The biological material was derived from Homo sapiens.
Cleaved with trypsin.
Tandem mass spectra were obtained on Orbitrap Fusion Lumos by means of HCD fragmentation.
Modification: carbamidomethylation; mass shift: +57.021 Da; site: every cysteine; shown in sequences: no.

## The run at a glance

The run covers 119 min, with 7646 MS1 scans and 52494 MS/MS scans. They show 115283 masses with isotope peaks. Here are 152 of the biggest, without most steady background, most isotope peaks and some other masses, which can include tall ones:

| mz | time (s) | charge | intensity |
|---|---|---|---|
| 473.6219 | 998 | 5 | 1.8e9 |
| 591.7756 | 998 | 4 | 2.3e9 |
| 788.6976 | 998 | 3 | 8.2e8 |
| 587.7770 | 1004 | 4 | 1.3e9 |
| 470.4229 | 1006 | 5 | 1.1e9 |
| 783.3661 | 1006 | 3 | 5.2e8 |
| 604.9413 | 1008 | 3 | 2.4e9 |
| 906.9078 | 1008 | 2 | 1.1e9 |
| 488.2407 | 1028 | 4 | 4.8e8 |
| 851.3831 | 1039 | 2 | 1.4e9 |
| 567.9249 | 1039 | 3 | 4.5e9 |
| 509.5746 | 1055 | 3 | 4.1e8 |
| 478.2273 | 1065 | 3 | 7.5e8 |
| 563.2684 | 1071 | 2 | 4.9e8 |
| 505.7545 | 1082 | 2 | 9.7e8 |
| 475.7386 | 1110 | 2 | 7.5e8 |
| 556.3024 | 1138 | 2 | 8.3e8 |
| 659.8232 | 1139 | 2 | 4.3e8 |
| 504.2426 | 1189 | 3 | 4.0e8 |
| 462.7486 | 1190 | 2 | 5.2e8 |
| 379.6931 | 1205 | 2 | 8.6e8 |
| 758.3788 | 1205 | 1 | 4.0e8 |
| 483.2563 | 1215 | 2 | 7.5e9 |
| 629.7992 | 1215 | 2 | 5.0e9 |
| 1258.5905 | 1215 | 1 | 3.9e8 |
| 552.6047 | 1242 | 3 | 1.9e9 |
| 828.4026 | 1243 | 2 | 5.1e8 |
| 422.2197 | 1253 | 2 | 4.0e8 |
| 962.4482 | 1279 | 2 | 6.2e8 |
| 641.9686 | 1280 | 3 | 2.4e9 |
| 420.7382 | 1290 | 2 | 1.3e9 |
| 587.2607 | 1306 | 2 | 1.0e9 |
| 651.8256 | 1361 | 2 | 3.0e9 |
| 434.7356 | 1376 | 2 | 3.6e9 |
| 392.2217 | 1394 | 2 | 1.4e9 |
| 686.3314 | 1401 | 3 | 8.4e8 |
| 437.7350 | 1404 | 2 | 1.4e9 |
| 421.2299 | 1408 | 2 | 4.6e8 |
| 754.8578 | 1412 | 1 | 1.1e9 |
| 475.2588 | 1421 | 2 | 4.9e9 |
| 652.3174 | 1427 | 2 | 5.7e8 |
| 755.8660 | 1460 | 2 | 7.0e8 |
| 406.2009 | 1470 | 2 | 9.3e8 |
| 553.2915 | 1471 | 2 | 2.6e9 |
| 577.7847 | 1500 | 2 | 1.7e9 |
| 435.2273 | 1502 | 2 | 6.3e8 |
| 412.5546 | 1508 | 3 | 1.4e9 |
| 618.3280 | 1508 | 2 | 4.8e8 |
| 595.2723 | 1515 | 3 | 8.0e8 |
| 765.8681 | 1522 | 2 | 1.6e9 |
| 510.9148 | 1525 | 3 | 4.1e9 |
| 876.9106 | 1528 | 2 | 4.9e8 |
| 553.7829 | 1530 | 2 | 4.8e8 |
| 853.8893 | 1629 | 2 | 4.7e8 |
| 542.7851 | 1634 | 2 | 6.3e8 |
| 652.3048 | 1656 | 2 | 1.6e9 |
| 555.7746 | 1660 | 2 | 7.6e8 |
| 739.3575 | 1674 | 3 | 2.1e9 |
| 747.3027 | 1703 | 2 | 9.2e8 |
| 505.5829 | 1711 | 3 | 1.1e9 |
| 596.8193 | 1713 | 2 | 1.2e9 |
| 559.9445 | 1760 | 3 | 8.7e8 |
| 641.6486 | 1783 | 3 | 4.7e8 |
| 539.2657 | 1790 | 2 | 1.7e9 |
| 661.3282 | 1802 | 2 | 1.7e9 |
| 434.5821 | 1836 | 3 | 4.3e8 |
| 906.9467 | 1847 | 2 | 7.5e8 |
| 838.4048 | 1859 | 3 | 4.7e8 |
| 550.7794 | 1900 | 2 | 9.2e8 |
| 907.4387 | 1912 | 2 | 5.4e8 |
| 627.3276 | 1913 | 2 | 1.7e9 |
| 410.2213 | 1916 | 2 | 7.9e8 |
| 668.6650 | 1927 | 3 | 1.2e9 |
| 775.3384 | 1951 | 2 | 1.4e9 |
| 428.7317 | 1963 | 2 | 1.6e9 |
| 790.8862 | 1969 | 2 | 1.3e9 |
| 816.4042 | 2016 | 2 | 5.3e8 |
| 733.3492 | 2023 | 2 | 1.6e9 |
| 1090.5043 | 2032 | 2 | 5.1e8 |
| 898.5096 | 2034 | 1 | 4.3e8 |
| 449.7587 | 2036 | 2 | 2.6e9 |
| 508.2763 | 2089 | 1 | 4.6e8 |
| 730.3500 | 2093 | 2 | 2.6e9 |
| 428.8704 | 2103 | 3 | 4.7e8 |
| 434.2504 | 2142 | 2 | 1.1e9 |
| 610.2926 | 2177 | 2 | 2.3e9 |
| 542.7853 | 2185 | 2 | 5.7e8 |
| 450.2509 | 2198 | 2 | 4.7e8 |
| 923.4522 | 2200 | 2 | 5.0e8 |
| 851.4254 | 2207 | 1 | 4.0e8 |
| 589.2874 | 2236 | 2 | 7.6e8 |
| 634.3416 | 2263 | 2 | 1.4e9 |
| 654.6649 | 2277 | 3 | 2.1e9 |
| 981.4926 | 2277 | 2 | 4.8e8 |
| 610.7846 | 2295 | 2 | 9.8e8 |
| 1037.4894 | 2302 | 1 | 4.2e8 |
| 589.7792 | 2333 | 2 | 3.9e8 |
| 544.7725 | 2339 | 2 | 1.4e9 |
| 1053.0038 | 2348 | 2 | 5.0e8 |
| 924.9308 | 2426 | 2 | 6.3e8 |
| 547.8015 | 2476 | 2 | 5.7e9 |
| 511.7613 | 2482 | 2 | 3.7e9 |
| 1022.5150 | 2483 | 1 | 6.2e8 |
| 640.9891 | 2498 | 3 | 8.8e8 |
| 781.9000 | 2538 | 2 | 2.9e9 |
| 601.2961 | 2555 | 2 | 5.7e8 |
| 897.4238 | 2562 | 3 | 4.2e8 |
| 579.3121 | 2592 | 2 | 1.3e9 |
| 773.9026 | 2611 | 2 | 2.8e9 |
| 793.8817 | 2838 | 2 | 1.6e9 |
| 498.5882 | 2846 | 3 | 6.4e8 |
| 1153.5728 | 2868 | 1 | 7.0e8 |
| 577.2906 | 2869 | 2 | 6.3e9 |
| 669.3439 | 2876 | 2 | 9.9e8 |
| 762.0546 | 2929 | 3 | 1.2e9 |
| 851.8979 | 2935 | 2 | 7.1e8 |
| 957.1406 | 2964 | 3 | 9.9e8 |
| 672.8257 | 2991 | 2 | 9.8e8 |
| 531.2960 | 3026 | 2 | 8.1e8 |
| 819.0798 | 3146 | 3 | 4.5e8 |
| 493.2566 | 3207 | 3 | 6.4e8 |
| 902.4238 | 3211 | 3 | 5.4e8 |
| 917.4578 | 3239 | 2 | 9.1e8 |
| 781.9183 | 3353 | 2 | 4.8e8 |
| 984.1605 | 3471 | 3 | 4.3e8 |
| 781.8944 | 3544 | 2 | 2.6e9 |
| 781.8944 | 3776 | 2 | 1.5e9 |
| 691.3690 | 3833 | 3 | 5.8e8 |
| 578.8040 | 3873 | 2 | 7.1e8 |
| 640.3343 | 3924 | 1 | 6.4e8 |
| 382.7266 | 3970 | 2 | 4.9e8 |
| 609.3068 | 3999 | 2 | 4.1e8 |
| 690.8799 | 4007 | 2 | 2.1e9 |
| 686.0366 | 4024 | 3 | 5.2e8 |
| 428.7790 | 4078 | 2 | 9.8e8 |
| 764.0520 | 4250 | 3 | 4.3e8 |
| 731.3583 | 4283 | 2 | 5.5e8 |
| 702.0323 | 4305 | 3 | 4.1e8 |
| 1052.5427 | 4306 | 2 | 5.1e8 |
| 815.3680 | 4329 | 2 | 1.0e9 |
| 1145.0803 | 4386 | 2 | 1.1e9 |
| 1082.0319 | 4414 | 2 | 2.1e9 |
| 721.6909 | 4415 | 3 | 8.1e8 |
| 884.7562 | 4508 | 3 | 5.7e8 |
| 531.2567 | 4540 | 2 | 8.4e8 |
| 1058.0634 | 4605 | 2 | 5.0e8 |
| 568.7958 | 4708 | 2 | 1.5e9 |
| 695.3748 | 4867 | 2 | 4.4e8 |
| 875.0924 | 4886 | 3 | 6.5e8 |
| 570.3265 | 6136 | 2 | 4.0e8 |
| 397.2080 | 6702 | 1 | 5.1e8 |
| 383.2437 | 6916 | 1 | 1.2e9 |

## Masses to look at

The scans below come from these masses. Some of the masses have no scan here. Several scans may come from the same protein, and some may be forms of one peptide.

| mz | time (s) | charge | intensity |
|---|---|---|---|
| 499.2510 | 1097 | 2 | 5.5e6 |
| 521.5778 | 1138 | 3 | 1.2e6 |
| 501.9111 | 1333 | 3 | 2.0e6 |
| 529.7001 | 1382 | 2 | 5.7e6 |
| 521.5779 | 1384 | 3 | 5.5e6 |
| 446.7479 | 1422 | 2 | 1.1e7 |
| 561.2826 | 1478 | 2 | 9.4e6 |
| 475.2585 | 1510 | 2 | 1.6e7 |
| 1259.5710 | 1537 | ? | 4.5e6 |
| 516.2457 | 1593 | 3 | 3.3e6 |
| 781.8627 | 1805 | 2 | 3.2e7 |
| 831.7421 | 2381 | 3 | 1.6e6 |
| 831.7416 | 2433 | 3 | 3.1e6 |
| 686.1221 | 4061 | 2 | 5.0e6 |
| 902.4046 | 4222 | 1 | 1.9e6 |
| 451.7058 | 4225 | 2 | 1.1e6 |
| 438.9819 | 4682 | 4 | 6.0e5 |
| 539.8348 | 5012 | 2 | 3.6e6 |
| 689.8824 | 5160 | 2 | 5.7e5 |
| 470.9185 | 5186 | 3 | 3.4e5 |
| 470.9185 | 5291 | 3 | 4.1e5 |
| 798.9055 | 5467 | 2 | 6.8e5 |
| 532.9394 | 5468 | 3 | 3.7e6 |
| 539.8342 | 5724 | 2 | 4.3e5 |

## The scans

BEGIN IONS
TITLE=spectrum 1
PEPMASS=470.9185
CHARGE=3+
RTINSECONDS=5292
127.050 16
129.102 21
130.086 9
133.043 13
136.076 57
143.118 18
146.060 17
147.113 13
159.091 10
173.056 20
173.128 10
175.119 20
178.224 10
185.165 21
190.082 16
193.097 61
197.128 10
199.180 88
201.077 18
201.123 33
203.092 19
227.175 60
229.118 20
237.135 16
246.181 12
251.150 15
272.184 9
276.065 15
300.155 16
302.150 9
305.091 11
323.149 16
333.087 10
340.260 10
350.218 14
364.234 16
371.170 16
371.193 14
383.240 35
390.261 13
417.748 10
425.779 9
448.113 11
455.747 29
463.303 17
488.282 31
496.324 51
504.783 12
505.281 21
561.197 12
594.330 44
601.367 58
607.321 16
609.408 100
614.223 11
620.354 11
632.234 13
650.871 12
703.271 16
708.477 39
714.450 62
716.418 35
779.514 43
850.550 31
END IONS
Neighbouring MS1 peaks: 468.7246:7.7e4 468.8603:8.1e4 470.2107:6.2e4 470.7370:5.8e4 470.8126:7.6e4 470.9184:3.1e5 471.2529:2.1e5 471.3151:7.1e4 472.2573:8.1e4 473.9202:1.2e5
Suggested sequence: GDCDLAAVILHVK [99%]
From: C-C motif chemokine 28 (CCL28, Q9NRJ3)
Annotated peaks:
y1	147.113
y2	246.181
y3	383.240
y4	496.324
y5	609.408
y6	708.477
y7	779.514
y7^2	390.261
y8	850.550
y8^2	425.779
b2	173.056
b3	333.087
b4	448.113
b5	561.197
b6	632.234
b7	703.271
y1-H2O	129.102
y1-NH3	130.086
b6-H2O	614.223
a3	305.091
int DLA	300.155
int LHV	350.218
int ILH	364.234
int DLAA	371.193
int VILH	463.303
imm(C(cam))	133.043

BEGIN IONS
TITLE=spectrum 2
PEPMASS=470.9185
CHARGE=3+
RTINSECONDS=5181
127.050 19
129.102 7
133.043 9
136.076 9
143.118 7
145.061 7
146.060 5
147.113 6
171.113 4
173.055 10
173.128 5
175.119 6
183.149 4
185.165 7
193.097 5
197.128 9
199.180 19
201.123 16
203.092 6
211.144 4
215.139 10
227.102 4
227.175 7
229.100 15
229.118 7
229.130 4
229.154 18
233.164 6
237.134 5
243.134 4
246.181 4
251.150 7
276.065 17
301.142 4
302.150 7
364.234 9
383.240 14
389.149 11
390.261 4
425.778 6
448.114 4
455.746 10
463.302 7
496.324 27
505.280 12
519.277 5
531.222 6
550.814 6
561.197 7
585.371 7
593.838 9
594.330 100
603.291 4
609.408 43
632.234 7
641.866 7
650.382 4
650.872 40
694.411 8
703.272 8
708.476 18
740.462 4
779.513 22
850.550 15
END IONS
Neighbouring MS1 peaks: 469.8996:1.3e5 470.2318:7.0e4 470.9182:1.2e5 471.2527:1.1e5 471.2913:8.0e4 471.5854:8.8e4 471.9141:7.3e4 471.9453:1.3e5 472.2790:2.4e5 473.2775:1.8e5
The same precursor as scan 1, but 2 min earlier. Shared peaks include scan 1's y3, y4, y5, y6, y7, y7^2, y8 and y8^2.
Suggested sequence: GDCDLAAVILHVK [99%]
From: C-C motif chemokine 28 (CCL28, Q9NRJ3)
Annotated peaks:
y1	147.113
y2	246.181
y3	383.240
y4	496.324
y5	609.408
y6	708.476
y7	779.513
y7^2	390.261
y8	850.550
y8^2	425.778
b2	173.055
b4	448.114
b5	561.197
b6	632.234
b7	703.272
y1-H2O	129.102
y2-NH3	229.154
a2	145.061
int ILH	364.234
int CDL	389.149
int VILH	463.302
imm(C(cam))	133.043

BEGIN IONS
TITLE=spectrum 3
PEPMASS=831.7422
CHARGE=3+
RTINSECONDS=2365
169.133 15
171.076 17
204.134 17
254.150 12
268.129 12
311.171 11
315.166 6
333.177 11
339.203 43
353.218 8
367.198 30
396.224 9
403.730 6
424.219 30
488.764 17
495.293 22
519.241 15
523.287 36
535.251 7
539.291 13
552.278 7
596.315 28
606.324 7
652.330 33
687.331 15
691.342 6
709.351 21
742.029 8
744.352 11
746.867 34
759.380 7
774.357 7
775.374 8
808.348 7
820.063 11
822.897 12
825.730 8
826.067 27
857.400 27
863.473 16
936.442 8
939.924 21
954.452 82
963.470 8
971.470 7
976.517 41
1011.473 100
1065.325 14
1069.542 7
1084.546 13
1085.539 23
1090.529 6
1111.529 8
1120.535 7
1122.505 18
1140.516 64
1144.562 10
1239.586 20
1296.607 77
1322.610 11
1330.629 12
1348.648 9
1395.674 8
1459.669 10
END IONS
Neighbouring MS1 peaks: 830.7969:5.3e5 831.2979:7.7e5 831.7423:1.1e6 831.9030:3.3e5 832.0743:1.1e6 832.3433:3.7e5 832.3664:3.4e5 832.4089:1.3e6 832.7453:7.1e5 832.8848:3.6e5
Suggested sequence: GPVGPSGP(+15.99)P(+15.99)GKDGTSGHP(+15.99)GPIGP(+15.99)PGPR [35%]; else none of these [65%]
From: Collagen alpha-1(III) chain (COL3A1, P02461), if the peptide is right
Annotated peaks:
y5	539.291
y6	596.315
y8^2	403.730
y9	863.473
y10	976.517
y10^2	488.764
y20^2	971.470
y24^2	1120.535
b3	254.150
b4	311.171
b7	552.278
b25^2	1111.529
precursor-H2O^3	825.730
precursor-NH3^3	826.067

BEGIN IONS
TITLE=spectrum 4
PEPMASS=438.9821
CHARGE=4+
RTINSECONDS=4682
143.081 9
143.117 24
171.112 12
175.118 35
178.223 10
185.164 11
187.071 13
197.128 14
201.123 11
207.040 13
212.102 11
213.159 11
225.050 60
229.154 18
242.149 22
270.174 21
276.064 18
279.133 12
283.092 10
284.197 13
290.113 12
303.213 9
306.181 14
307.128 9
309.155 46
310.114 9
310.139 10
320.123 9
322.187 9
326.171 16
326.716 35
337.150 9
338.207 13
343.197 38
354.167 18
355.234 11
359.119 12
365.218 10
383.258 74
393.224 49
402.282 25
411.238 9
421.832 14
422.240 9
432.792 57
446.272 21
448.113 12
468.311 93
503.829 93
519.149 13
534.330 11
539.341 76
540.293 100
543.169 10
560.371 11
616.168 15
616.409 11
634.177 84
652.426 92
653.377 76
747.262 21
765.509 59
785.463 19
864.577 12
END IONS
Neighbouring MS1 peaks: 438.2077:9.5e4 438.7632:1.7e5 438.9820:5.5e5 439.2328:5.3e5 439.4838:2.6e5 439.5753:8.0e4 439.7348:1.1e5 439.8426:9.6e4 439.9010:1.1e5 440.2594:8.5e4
Suggested sequence: ADGDCDLAAVILHVKR [99%]
From: C-C motif chemokine 28 (CCL28, Q9NRJ3)
Annotated peaks:
y1	175.118
y2	303.213
y3	402.282
y4	539.341
y4^2	270.174
y5	652.426
y5^2	326.716
y6	765.509
y6^2	383.258
y7	864.577
y7^2	432.792
y8^2	468.311
y9^2	503.829
y10^2	560.371
b2	187.071
b4	359.119
b5	519.149
b6	634.177
b7	747.262
b6-H2O	616.168
int AA	143.081
int AV-CO	143.117
int AV	171.112
int VI-CO	185.164
int VI	213.159
int AAV	242.149
int DC	276.064
int AVI	284.197
int LAAV	355.234
int DGDC	448.113

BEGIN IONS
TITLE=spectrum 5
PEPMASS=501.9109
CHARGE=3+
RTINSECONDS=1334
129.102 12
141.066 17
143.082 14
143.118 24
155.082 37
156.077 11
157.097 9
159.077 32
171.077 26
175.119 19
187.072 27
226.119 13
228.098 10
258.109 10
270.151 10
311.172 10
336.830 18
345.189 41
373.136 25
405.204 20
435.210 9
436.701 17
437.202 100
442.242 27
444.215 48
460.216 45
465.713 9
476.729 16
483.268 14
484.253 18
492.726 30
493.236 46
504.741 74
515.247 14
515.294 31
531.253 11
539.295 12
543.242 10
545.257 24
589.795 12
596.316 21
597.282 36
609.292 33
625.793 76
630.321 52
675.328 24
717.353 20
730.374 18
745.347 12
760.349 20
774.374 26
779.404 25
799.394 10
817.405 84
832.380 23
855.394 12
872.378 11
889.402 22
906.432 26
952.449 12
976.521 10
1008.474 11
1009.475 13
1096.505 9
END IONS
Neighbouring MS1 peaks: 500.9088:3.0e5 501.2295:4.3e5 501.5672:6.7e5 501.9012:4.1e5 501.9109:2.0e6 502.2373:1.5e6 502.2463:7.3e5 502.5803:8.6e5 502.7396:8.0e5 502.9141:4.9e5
Suggested sequence: GPVGPSGPPGKDGTSGH [99%]
From: Collagen alpha-1(III) chain (COL3A1, P02461)
Annotated peaks:
y1	156.077
y9	855.394
y10	952.449
y10^2	476.729
y11	1009.475
y12	1096.505
y13^2	597.282
y14^2	625.793
y15^2	675.328
b2	155.082
b4	311.172

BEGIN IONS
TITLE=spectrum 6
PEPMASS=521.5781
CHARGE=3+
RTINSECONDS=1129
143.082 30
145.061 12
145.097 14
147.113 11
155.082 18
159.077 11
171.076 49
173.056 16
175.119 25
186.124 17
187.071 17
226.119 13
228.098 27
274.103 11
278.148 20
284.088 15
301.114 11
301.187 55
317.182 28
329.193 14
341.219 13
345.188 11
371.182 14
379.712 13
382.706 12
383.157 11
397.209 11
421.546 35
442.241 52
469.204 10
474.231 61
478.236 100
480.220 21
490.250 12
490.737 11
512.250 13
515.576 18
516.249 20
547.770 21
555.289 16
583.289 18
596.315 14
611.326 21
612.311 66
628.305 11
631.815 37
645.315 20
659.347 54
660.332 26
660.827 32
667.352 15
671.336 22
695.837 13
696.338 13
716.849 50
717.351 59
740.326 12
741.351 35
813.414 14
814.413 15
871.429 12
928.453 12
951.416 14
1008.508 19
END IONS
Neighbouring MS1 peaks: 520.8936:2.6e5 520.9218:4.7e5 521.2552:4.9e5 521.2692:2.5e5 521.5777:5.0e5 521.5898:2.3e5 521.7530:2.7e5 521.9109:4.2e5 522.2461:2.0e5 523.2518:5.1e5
Suggested sequence: DGTSGHP(+15.99)GP(+15.99)IGP(+15.99)P(+15.99)GPR [65%]; else DGTSGHP(+15.99)GP(+15.99)IGP(+15.99)PGP(+15.99)R [5%]; else none of these [30%]
Same sequence; the site is what is uncertain.
From: Collagen alpha-1(III) chain (COL3A1, P02461), if the peptide is right
Annotated peaks (best match):
y1	175.119
y3	329.193
y4	442.241
y5	555.289
y5^2	278.148
y6	612.311
y10	1008.508
y13^2	645.315
y14^2	695.837
b2	173.056
b3	274.103
b10	951.416
a2	145.061
precursor-H2O^3	515.576
int P(+15.99)GP(+15.99)I	397.209
y14^2 isotope	696.338

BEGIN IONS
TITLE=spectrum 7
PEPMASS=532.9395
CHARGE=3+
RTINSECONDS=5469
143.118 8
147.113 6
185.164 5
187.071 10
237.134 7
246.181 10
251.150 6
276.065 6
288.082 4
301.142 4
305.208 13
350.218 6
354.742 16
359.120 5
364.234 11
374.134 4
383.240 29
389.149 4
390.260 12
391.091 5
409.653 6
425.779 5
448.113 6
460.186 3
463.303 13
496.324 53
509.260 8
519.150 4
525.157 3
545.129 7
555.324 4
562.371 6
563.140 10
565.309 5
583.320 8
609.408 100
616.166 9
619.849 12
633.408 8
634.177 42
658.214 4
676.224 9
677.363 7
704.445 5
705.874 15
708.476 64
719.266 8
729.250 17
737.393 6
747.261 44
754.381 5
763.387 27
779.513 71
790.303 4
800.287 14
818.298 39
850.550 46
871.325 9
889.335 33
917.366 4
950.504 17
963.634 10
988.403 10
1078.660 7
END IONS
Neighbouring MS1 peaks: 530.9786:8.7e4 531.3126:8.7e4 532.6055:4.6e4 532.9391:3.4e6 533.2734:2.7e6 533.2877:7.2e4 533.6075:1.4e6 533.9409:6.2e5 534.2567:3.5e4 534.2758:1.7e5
Against scan 4, this peptide measures about 156.10 Da lighter. Recurring here: that scan's b2, b4, b5, b6 and b7. Shifted by that mass: that scan's y2 to 147.113 (y1 here), y3 to 246.181 (y2 here), y4 to 383.240 (y3 here), y5 to 496.324 (y4 here), y6 to 609.408 (y5 here).
Suggested sequence: ADGDCDLAAVILHVK [99%]
From: C-C motif chemokine 28 (CCL28, Q9NRJ3)
Annotated peaks:
y1	147.113
y2	246.181
y3	383.240
y4	496.324
y5	609.408
y5^2	305.208
y6	708.476
y6^2	354.742
y7	779.513
y7^2	390.260
y8	850.550
y8^2	425.779
y9	963.634
y10	1078.660
y11^2	619.849
y12^2	677.363
y13^2	705.874
y14^2	763.387
y14^3	509.260
b2	187.071
b4	359.120
b5	519.150
b6	634.177
b7	747.261
b8	818.298
b9	889.335
b10	988.403
y14-H2O^2	754.381
b6-H2O	616.166
b7-H2O	729.250
b8-H2O	800.287
b9-H2O	871.325
a7	719.266
a8	790.303
int HV	237.134
int LH	251.150
int DC	276.065
int DGD	288.082
int LHV	350.218
int ILH	364.234
int CDL	389.149
int DCD	391.091
int DGDC	448.113
int CDLA	460.186
int VILH	463.303

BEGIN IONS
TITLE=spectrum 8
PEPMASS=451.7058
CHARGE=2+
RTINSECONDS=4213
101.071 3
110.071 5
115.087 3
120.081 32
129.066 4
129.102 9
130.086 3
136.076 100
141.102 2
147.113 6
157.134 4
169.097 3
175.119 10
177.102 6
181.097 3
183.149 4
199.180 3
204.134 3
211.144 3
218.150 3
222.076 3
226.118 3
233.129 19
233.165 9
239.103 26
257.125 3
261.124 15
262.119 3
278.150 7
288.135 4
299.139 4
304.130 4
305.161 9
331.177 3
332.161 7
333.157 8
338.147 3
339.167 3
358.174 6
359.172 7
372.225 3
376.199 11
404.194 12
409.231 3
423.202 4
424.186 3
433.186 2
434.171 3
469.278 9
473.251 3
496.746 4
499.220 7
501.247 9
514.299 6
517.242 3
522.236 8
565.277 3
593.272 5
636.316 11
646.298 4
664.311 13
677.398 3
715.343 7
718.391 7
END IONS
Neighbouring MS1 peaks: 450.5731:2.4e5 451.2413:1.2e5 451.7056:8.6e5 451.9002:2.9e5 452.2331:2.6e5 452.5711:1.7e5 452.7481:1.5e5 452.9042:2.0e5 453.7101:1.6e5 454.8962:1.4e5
Suggested sequence: AGGFAPYYG [95%]
From: Collagen alpha-1(III) chain (COL3A1, P02461)
Annotated peaks:
y2	239.103
y4	499.220
b2	129.066
b4	333.157
b5	404.194
b6	501.247
b7	664.311
b7-H2O	646.298
a2	101.071
a4	305.161
a5	376.199
a6	473.251
a7	636.316
int AP-CO	141.102
int AP	169.097
int PY-CO	233.129
int PY	261.124
int GGF	262.119
int APY	332.161
int PYY	424.186
imm(F)	120.081
imm(Y)	136.076

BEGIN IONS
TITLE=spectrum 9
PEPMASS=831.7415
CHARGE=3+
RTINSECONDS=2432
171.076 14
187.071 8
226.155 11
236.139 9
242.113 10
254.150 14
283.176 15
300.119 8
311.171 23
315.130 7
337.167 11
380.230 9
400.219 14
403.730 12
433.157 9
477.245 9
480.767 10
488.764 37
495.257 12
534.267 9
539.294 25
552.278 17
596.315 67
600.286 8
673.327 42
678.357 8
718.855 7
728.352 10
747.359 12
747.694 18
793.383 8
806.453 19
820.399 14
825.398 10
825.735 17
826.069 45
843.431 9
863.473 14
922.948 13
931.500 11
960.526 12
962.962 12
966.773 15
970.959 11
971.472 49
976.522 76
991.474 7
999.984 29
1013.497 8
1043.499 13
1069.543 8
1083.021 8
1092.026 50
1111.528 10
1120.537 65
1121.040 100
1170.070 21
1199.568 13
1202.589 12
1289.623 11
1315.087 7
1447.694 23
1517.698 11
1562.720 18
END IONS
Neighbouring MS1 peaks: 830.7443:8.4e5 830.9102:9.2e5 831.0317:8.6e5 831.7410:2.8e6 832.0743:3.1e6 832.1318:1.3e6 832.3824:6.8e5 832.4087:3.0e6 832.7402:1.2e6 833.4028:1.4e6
Suggested sequence: GPVGPSGPP(+15.99)GKDGTSGH(+15.99)P(+15.99)GPIGPP(+15.99)GPR [25%]; else GPVGPSGP(+15.99)P(+15.99)GKDGTSGHP(+15.99)GPIGPP(+15.99)GPR [5%]; else none of these [70%]
Same sequence; the site is what is uncertain.
From: Collagen alpha-1(III) chain (COL3A1, P02461), if the peptide is right
Annotated peaks (best match):
y5	539.294
y6	596.315
y8	806.453
y8^2	403.730
y9	863.473
y10	976.522
y10^2	488.764
y19^2	922.948
y20^2	971.472
y21^2	999.984
y22^2	1043.499
y23^2	1092.026
y24^2	1120.537
y24^3	747.359
y25^2	1170.070
b3	254.150
b4	311.171
b6	495.257
b7	552.278
b17	1517.698
b24^2	1083.021
b25^2	1111.528
y20-NH3^2	962.962
y21-NH3^2	991.474
b3-H2O	236.139
b6-H2O	477.245
b7-H2O	534.267
b14-H2O	1202.589
b15-H2O	1289.623
a3	226.155
a4	283.176
precursor-H2O^3	825.735
precursor-NH3^3	826.069
int P(+15.99)G	171.076
int GPS	242.113
y24^3 isotope	747.694
y24^2 isotope	1121.040

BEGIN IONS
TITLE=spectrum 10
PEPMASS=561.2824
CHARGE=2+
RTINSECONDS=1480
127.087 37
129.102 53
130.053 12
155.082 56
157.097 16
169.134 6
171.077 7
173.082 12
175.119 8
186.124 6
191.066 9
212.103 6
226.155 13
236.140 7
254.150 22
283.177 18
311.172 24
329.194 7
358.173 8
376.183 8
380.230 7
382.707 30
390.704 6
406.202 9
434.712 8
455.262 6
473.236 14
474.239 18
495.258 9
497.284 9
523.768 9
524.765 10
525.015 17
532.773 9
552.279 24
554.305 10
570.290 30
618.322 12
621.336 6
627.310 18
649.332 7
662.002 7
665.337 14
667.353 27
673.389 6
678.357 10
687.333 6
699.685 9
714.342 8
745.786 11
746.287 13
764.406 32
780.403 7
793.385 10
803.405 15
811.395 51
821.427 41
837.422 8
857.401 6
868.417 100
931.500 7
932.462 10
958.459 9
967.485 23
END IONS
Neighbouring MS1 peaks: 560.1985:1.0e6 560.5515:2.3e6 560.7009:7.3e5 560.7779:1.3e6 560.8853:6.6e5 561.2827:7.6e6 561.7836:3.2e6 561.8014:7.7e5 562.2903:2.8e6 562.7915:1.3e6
Against scan 5, the neutral mass is about 382.16 Da lighter. Shared peaks include scan 5's b2 and b4. Moved by the same mass, divided by the ion's charge: that scan's y9 to 473.236 (y5 here), y10 to 570.290 (y6 here), y11 to 627.310 (y7 here), y12 to 714.342 (y8 here), y13^2 to 406.202 (y9^2 here).
Suggested sequence: GPVGPSGPPGKDG [99%]
From: Collagen alpha-1(III) chain (COL3A1, P02461)
Annotated peaks:
y2	191.066
y4	376.183
y5	473.236
y6	570.290
y7	627.310
y8	714.342
y9	811.395
y9^2	406.202
y10	868.417
y10^2	434.712
y11	967.485
y12^2	532.773
b2	155.082
b3	254.150
b4	311.172
b6	495.258
b7	552.279
b8	649.332
b10	803.405
b11	931.500
b12^2	523.768
y4-H2O	358.173
y9-H2O	793.385
b3-H2O	236.140
a2	127.087
a3	226.155
a4	283.177
a8	621.336
int VG-CO	129.102
int VG	157.097
int GK	186.124
int PPGK	380.230

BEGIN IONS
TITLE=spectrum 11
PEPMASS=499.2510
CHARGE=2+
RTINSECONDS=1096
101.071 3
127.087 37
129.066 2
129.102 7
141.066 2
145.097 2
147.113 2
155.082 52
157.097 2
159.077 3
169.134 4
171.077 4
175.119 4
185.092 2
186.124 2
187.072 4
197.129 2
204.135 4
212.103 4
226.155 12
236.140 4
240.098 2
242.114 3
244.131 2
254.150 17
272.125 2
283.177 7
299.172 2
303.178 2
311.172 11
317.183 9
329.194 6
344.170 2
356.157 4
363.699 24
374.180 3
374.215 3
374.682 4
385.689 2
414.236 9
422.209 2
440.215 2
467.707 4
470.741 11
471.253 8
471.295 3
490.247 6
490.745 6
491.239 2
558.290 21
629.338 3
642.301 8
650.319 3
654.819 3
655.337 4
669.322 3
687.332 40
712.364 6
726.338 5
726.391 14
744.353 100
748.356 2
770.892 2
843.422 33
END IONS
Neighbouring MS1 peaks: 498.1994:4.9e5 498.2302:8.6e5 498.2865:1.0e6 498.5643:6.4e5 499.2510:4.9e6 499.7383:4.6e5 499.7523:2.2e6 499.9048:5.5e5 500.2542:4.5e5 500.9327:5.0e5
Relative to scan 10, this peptide measures about 124.06 Da lighter. Shared peaks include scan 10's b2, b3 and b4. Moved by the same mass, divided by the ion's charge: scan 10's y9 to 687.332 (y7 here), y9^2 to 344.170 (y7^2 here), y10 to 744.353 (y8 here), y11 to 843.422 (y9 here), y12^2 to 470.741 (y10^2 here).
Suggested sequence: GPVGP(+15.99)SGP(+15.99)P(+15.99)GK [70%]; else none of these [30%]
From: Collagen alpha-1(III) chain (COL3A1, P02461), if the peptide is right
Annotated peaks:
y1	147.113
y2	204.135
y3	317.183
y5^2	244.131
y7	687.332
y7^2	344.170
y8	744.353
y9	843.422
y10^2	470.741
b2	155.082
b3	254.150
b4	311.172
y1-H2O	129.102
y2-H2O	186.124
y3-H2O	299.172
y7-H2O	669.322
y8-H2O	726.338
b3-H2O	236.140
a2	127.087
a3	226.155
a4	283.177
precursor-H2O^2	490.247
int VG	157.097
int PV-CO	169.134
int GP(+15.99)	171.077
int PV	197.129
precursor-H2O^2 isotope	490.745

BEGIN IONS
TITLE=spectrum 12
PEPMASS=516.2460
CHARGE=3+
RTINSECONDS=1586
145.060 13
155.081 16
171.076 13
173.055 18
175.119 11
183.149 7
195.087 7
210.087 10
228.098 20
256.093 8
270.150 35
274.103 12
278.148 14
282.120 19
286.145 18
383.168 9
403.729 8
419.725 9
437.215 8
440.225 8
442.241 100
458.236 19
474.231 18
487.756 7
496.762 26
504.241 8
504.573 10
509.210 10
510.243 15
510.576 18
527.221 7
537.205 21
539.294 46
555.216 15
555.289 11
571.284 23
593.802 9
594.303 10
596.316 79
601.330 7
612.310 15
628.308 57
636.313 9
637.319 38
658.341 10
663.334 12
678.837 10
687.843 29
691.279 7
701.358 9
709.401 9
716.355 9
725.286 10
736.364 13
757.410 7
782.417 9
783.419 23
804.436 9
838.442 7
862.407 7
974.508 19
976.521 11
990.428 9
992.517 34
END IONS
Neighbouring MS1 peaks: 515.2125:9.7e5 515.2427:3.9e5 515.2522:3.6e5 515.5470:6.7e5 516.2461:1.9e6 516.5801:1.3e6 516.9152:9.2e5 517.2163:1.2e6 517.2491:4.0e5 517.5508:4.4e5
Suggested sequence: DGTSGHP(+15.99)GP(+15.99)IGPP(+15.99)GPR [70%]; else none of these [30%]
From: Collagen alpha-1(III) chain (COL3A1, P02461), if the peptide is right
Annotated peaks:
y1	175.119
y4	442.241
y5	539.294
y5^2	270.150
y6	596.316
y7	709.401
y10	992.517
y10^2	496.762
y12^2	593.802
y13^2	637.319
y14^2	687.843
y15^2	716.355
b2	173.055
b3	274.103
b6	555.216
b8	725.286
y13-H2O^2	628.308
y14-H2O^2	678.837
b3-H2O	256.093
b6-H2O	537.205
b11-H2O	990.428
a2	145.060
a6	527.221
precursor-H2O^3	510.243
precursor-NH3^3	510.576
int GP	155.081
int P(+15.99)G	171.076
int GH	195.087
int SGH	282.120
int TSGH	383.168
y12^2 isotope	594.303

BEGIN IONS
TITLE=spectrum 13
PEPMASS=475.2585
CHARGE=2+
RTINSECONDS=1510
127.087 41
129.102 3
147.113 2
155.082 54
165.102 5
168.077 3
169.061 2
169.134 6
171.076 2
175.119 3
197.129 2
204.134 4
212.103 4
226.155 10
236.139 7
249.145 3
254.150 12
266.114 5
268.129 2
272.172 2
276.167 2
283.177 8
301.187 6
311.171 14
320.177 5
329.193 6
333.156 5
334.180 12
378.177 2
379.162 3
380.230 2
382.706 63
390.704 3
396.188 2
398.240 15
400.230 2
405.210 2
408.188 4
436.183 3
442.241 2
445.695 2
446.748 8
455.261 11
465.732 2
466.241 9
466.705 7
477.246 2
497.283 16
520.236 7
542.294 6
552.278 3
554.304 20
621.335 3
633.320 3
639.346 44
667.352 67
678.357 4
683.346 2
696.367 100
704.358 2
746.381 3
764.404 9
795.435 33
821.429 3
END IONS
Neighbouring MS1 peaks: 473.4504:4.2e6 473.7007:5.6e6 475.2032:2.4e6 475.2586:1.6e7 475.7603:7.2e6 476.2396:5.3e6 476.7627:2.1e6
Relative to scan 10, the neutral mass is about 172.05 Da lighter. Shared peaks include that scan's b2, b3, b4 and b7. Moved by the same mass: that scan's y4 to 204.134 (y2 here), y5 to 301.187 (y3 here), y6 to 398.240 (y4 here), y7 to 455.261 (y5 here), y8 to 542.294 (y6 here).
Suggested sequence: GPVGPSGPPGK [99%]
From: Collagen alpha-1(III) chain (COL3A1, P02461)
Annotated peaks:
y1	147.113
y2	204.134
y3	301.187
y4	398.240
y5	455.261
y6	542.294
y7	639.346
y7^2	320.177
y8	696.367
y9	795.435
y10^2	446.748
b2	155.082
b3	254.150
b4	311.171
b7	552.278
b9	746.381
y1-H2O	129.102
y3-H2O	283.177
y4-H2O	380.230
y7-H2O	621.335
y8-H2O	678.357
b3-H2O	236.139
b6-H2O	477.246
a2	127.087
a3	226.155
int PV-CO	169.134
int PV	197.129

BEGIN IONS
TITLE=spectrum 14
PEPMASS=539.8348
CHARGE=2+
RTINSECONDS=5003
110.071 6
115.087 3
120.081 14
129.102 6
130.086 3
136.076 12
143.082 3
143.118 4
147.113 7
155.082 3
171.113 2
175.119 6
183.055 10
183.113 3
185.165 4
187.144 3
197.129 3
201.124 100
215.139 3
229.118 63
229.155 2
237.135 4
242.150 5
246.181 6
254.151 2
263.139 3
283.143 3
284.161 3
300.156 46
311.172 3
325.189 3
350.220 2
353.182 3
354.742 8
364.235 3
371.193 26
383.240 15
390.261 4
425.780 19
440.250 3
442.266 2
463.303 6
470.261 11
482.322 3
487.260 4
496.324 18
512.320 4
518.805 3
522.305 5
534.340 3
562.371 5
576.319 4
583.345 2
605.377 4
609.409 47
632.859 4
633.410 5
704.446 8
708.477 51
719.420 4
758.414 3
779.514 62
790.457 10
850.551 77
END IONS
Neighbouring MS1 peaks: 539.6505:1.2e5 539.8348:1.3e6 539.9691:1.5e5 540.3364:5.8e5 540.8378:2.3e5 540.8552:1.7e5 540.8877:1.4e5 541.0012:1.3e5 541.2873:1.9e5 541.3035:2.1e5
Relative to scan 1, this peptide measures about 332.08 Da lighter. Shared peaks include that scan's y3, y4, y5, y6, y7, y7^2, y8 and y8^2. Moved by the same mass: that scan's b5 to 229.118 (b2 here), b6 to 300.156 (b3 here), b7 to 371.193 (b4 here).
Suggested sequence: DLAAVILHVK [99%]
From: C-C motif chemokine 28 (CCL28, Q9NRJ3)
Annotated peaks:
y1	147.113
y2	246.181
y3	383.240
y4	496.324
y5	609.409
y6	708.477
y6^2	354.742
y7	779.514
y7^2	390.261
y8	850.551
y8^2	425.780
y9^2	482.322
b2	229.118
b3	300.156
b4	371.193
b5	470.261
b6	583.345
y1-H2O	129.102
y1-NH3	130.086
y2-NH3	229.155
b4-H2O	353.182
a2	201.124
a5	442.266
int AA-CO	115.087
int AA	143.082
int AV-CO	143.118
int AV	171.113
int HV	237.135
int AAV	242.150
int LHV	350.220
int ILH	364.235
int VILH	463.303
imm(H)	110.071

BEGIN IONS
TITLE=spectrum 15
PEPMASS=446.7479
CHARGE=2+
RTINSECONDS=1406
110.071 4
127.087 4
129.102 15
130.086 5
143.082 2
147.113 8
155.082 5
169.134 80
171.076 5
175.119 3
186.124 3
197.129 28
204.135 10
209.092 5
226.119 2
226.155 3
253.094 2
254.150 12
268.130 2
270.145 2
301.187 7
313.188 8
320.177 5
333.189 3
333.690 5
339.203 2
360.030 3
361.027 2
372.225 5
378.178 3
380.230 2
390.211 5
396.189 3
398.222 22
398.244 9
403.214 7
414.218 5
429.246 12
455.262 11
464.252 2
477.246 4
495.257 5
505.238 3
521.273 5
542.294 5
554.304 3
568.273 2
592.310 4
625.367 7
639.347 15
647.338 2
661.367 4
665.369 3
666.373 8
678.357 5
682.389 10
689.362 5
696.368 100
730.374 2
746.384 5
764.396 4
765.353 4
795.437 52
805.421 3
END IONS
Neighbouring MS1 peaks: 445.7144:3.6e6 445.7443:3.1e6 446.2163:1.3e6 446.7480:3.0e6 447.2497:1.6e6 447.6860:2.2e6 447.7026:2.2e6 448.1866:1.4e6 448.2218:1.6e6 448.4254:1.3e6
Relative to scan 13, the neutral mass is about 57.02 Da lighter. The peaks in common include that scan's y3, y4, y5, y6, y7, y7^2, y8 and y9. Shifted by that mass: scan 13's b3 to 197.129 (b2 here), b4 to 254.150 (b3 here), b7 to 495.257 (b6 here), b9 to 689.362 (b8 here).
Suggested sequence: PVGPSGPPGK [99%]
From: Collagen alpha-1(III) chain (COL3A1, P02461)
Annotated peaks:
y1	147.113
y2	204.135
y3	301.187
y4	398.244
y5	455.262
y6	542.294
y7	639.347
y7^2	320.177
y8	696.368
y9	795.437
y9^2	398.222
b2	197.129
b3	254.150
b6	495.257
b7	592.310
b8	689.362
b9	746.384
y1-H2O	129.102
y1-NH3	130.086
y2-H2O	186.124
y4-H2O	380.230
y8-H2O	678.357
b4-H2O	333.189
b6-H2O	477.246
a2	169.134
a3	226.155
a8	661.367
int GP-CO	127.087
int GP	155.082

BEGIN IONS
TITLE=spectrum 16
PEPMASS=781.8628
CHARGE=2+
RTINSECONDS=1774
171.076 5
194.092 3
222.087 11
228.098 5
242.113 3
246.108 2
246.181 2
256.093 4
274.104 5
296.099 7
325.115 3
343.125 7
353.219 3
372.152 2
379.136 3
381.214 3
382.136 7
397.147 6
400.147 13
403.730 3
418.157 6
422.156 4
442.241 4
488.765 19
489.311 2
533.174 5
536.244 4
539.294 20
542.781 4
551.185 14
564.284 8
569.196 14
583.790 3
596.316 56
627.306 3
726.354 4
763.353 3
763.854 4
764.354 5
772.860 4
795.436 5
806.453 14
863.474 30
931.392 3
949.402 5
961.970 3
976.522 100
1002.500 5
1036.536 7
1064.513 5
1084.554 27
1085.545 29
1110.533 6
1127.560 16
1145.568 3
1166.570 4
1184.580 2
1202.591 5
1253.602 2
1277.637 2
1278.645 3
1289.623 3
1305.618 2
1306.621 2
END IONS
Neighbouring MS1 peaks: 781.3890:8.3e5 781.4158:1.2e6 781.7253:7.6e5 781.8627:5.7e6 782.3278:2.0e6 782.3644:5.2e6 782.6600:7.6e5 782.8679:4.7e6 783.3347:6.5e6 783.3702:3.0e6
Suggested sequence: DGTSGH(+15.99)P(+15.99)GP(+15.99)IGPP(+15.99)GPR [35%]; else none of these [65%]
From: Collagen alpha-1(III) chain (COL3A1, P02461), if the peptide is right
Annotated peaks:
y4	442.241
y5	539.294
y6	596.316
y11	1145.568
y12	1202.591
y13	1289.623
b3	274.104
b5	418.157
b3-H2O	256.093
b4-H2O	343.125
b5-H2O	400.147
b10-H2O	949.402
a3	246.108
precursor-H2O^2	772.860
int P(+15.99)IGP	381.214

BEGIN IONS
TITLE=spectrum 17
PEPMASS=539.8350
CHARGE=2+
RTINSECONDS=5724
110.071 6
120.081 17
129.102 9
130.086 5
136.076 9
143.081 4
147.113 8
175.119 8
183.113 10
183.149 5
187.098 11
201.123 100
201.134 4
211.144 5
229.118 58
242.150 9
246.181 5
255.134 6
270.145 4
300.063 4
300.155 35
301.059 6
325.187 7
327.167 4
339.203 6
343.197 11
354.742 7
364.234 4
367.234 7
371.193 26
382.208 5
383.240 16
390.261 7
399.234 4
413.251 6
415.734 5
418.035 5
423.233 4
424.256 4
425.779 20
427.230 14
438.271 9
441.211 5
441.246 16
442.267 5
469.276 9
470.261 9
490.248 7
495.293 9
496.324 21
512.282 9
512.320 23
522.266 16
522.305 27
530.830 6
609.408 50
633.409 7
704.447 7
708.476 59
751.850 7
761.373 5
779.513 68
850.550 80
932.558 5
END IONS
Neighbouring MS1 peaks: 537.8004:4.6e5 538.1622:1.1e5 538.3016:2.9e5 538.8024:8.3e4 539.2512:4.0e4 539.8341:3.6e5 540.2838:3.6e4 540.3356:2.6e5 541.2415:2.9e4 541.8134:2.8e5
Same precursor as scan 14, but 12 min later. The peaks in common include scan 14's y4, y5, y6, y6^2, y7, y7^2, y8 and y8^2.
Suggested sequence: DLAAVILHVK [99%]
From: C-C motif chemokine 28 (CCL28, Q9NRJ3)
Annotated peaks:
y1	147.113
y2	246.181
y3	383.240
y4	496.324
y5	609.408
y6	708.476
y6^2	354.742
y7	779.513
y7^2	390.261
y8	850.550
y8^2	425.779
b2	229.118
b3	300.155
b4	371.193
b5	470.261
b9	932.558
y1-H2O	129.102
y1-NH3	130.086
a2	201.123
a4	343.197
a5	442.267
precursor-H2O^2	530.830
int AA	143.081
int AAV	242.150
int ILH	364.234
imm(H)	110.071

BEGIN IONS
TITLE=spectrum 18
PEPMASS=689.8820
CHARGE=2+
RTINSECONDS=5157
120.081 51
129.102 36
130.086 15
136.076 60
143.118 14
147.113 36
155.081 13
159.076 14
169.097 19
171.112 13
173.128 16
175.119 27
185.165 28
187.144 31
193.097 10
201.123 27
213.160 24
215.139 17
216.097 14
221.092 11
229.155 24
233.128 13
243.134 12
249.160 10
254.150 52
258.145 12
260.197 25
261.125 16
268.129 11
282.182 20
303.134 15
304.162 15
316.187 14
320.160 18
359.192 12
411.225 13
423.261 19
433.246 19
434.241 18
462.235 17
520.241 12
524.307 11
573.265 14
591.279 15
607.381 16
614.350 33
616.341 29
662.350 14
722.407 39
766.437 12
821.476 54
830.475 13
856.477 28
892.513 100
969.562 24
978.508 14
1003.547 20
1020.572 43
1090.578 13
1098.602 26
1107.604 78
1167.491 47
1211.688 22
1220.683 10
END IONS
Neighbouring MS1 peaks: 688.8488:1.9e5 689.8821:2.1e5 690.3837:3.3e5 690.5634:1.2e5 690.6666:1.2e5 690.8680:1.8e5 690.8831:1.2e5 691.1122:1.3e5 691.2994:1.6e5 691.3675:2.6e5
Suggested sequence: GTLSQAVDALYIK [99%]
From: Interleukin-26 (IL26, Q9NPH9)
Annotated peaks:
y1	147.113
y2	260.197
y3	423.261
y5	607.381
y6	722.407
y7	821.476
y8	892.513
y9	1020.572
y10	1107.604
y11	1220.683
b2	159.076
b4	359.192
y1-H2O	129.102
y1-NH3	130.086
y9-NH3	1003.547
y10-NH3	1090.578
b3-H2O	254.150
imm(Y)	136.076

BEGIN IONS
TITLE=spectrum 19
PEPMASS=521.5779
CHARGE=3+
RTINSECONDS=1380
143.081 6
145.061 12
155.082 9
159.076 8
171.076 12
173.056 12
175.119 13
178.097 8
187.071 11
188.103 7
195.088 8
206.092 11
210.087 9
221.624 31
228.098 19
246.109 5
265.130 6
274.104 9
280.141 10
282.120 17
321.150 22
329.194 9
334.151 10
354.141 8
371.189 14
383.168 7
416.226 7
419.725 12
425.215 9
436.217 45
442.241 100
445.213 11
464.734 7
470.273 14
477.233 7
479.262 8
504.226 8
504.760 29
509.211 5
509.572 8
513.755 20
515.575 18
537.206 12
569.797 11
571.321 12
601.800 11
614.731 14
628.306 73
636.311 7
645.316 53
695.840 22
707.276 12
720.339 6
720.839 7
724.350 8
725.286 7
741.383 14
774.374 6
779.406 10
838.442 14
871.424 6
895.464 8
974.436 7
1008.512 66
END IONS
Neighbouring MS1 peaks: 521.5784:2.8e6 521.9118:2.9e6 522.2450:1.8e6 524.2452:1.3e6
Suggested sequence: unknown

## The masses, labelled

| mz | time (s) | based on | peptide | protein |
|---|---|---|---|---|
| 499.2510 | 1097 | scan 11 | GPVGP(+15.99)SGP(+15.99)P(+15.99)GK (uncertain) | COL3A1, if the peptide is right |
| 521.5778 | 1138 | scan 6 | DGTSGHP(+15.99)GP(+15.99)IGP(+15.99)P(+15.99)GPR (uncertain) | COL3A1, if the peptide is right |
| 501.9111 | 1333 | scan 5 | GPVGPSGPPGKDGTSGH | COL3A1 |
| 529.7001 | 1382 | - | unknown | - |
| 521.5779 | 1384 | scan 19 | unknown | - |
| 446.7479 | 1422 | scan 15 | PVGPSGPPGK | COL3A1 |
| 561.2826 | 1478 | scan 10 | GPVGPSGPPGKDG | COL3A1 |
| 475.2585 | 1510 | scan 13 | GPVGPSGPPGK | COL3A1 |
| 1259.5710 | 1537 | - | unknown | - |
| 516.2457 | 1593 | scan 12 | DGTSGHP(+15.99)GP(+15.99)IGPP(+15.99)GPR (uncertain) | COL3A1, if the peptide is right |
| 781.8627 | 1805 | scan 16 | DGTSGH(+15.99)P(+15.99)GP(+15.99)IGPP(+15.99)GPR (only a guess) | COL3A1, if the peptide is right |
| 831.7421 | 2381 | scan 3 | GPVGPSGP(+15.99)P(+15.99)GKDGTSGHP(+15.99)GPIGP(+15.99)PGPR (only a guess) | COL3A1, if the peptide is right |
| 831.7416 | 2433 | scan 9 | GPVGPSGPP(+15.99)GKDGTSGH(+15.99)P(+15.99)GPIGPP(+15.99)GPR (only a guess) | COL3A1, if the peptide is right |
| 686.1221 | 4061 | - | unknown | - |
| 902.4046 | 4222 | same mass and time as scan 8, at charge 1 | AGGFAPYYG | COL3A1 |
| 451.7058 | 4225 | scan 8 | AGGFAPYYG | COL3A1 |
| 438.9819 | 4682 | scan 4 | ADGDCDLAAVILHVKR | CCL28 |
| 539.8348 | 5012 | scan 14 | DLAAVILHVK | CCL28 |
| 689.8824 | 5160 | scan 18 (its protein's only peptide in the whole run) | GTLSQAVDALYIK | IL26 (rests on one peptide) |
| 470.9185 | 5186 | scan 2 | GDCDLAAVILHVK | CCL28 |
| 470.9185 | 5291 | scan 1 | GDCDLAAVILHVK | CCL28 |
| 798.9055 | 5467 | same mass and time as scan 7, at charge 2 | ADGDCDLAAVILHVK | CCL28 |
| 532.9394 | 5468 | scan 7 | ADGDCDLAAVILHVK | CCL28 |
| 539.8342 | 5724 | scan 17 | DLAAVILHVK | CCL28 |

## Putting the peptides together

- Scans 1, 2, 4, 7, 14 and 17: 4 peptides of C-C motif chemokine 28 (CCL28, Q9NRJ3). These scans cover residues 54-69 of its 127 residues.
- Scans 5, 8, 10, 13 and 15: 5 peptides of Collagen alpha-1(III) chain (COL3A1, P02461). These scans cover residues 1140-1156 and 1213-1221 of its 1466 residues. Scans 3, 6, 9, 11, 12 and 16 may belong here too.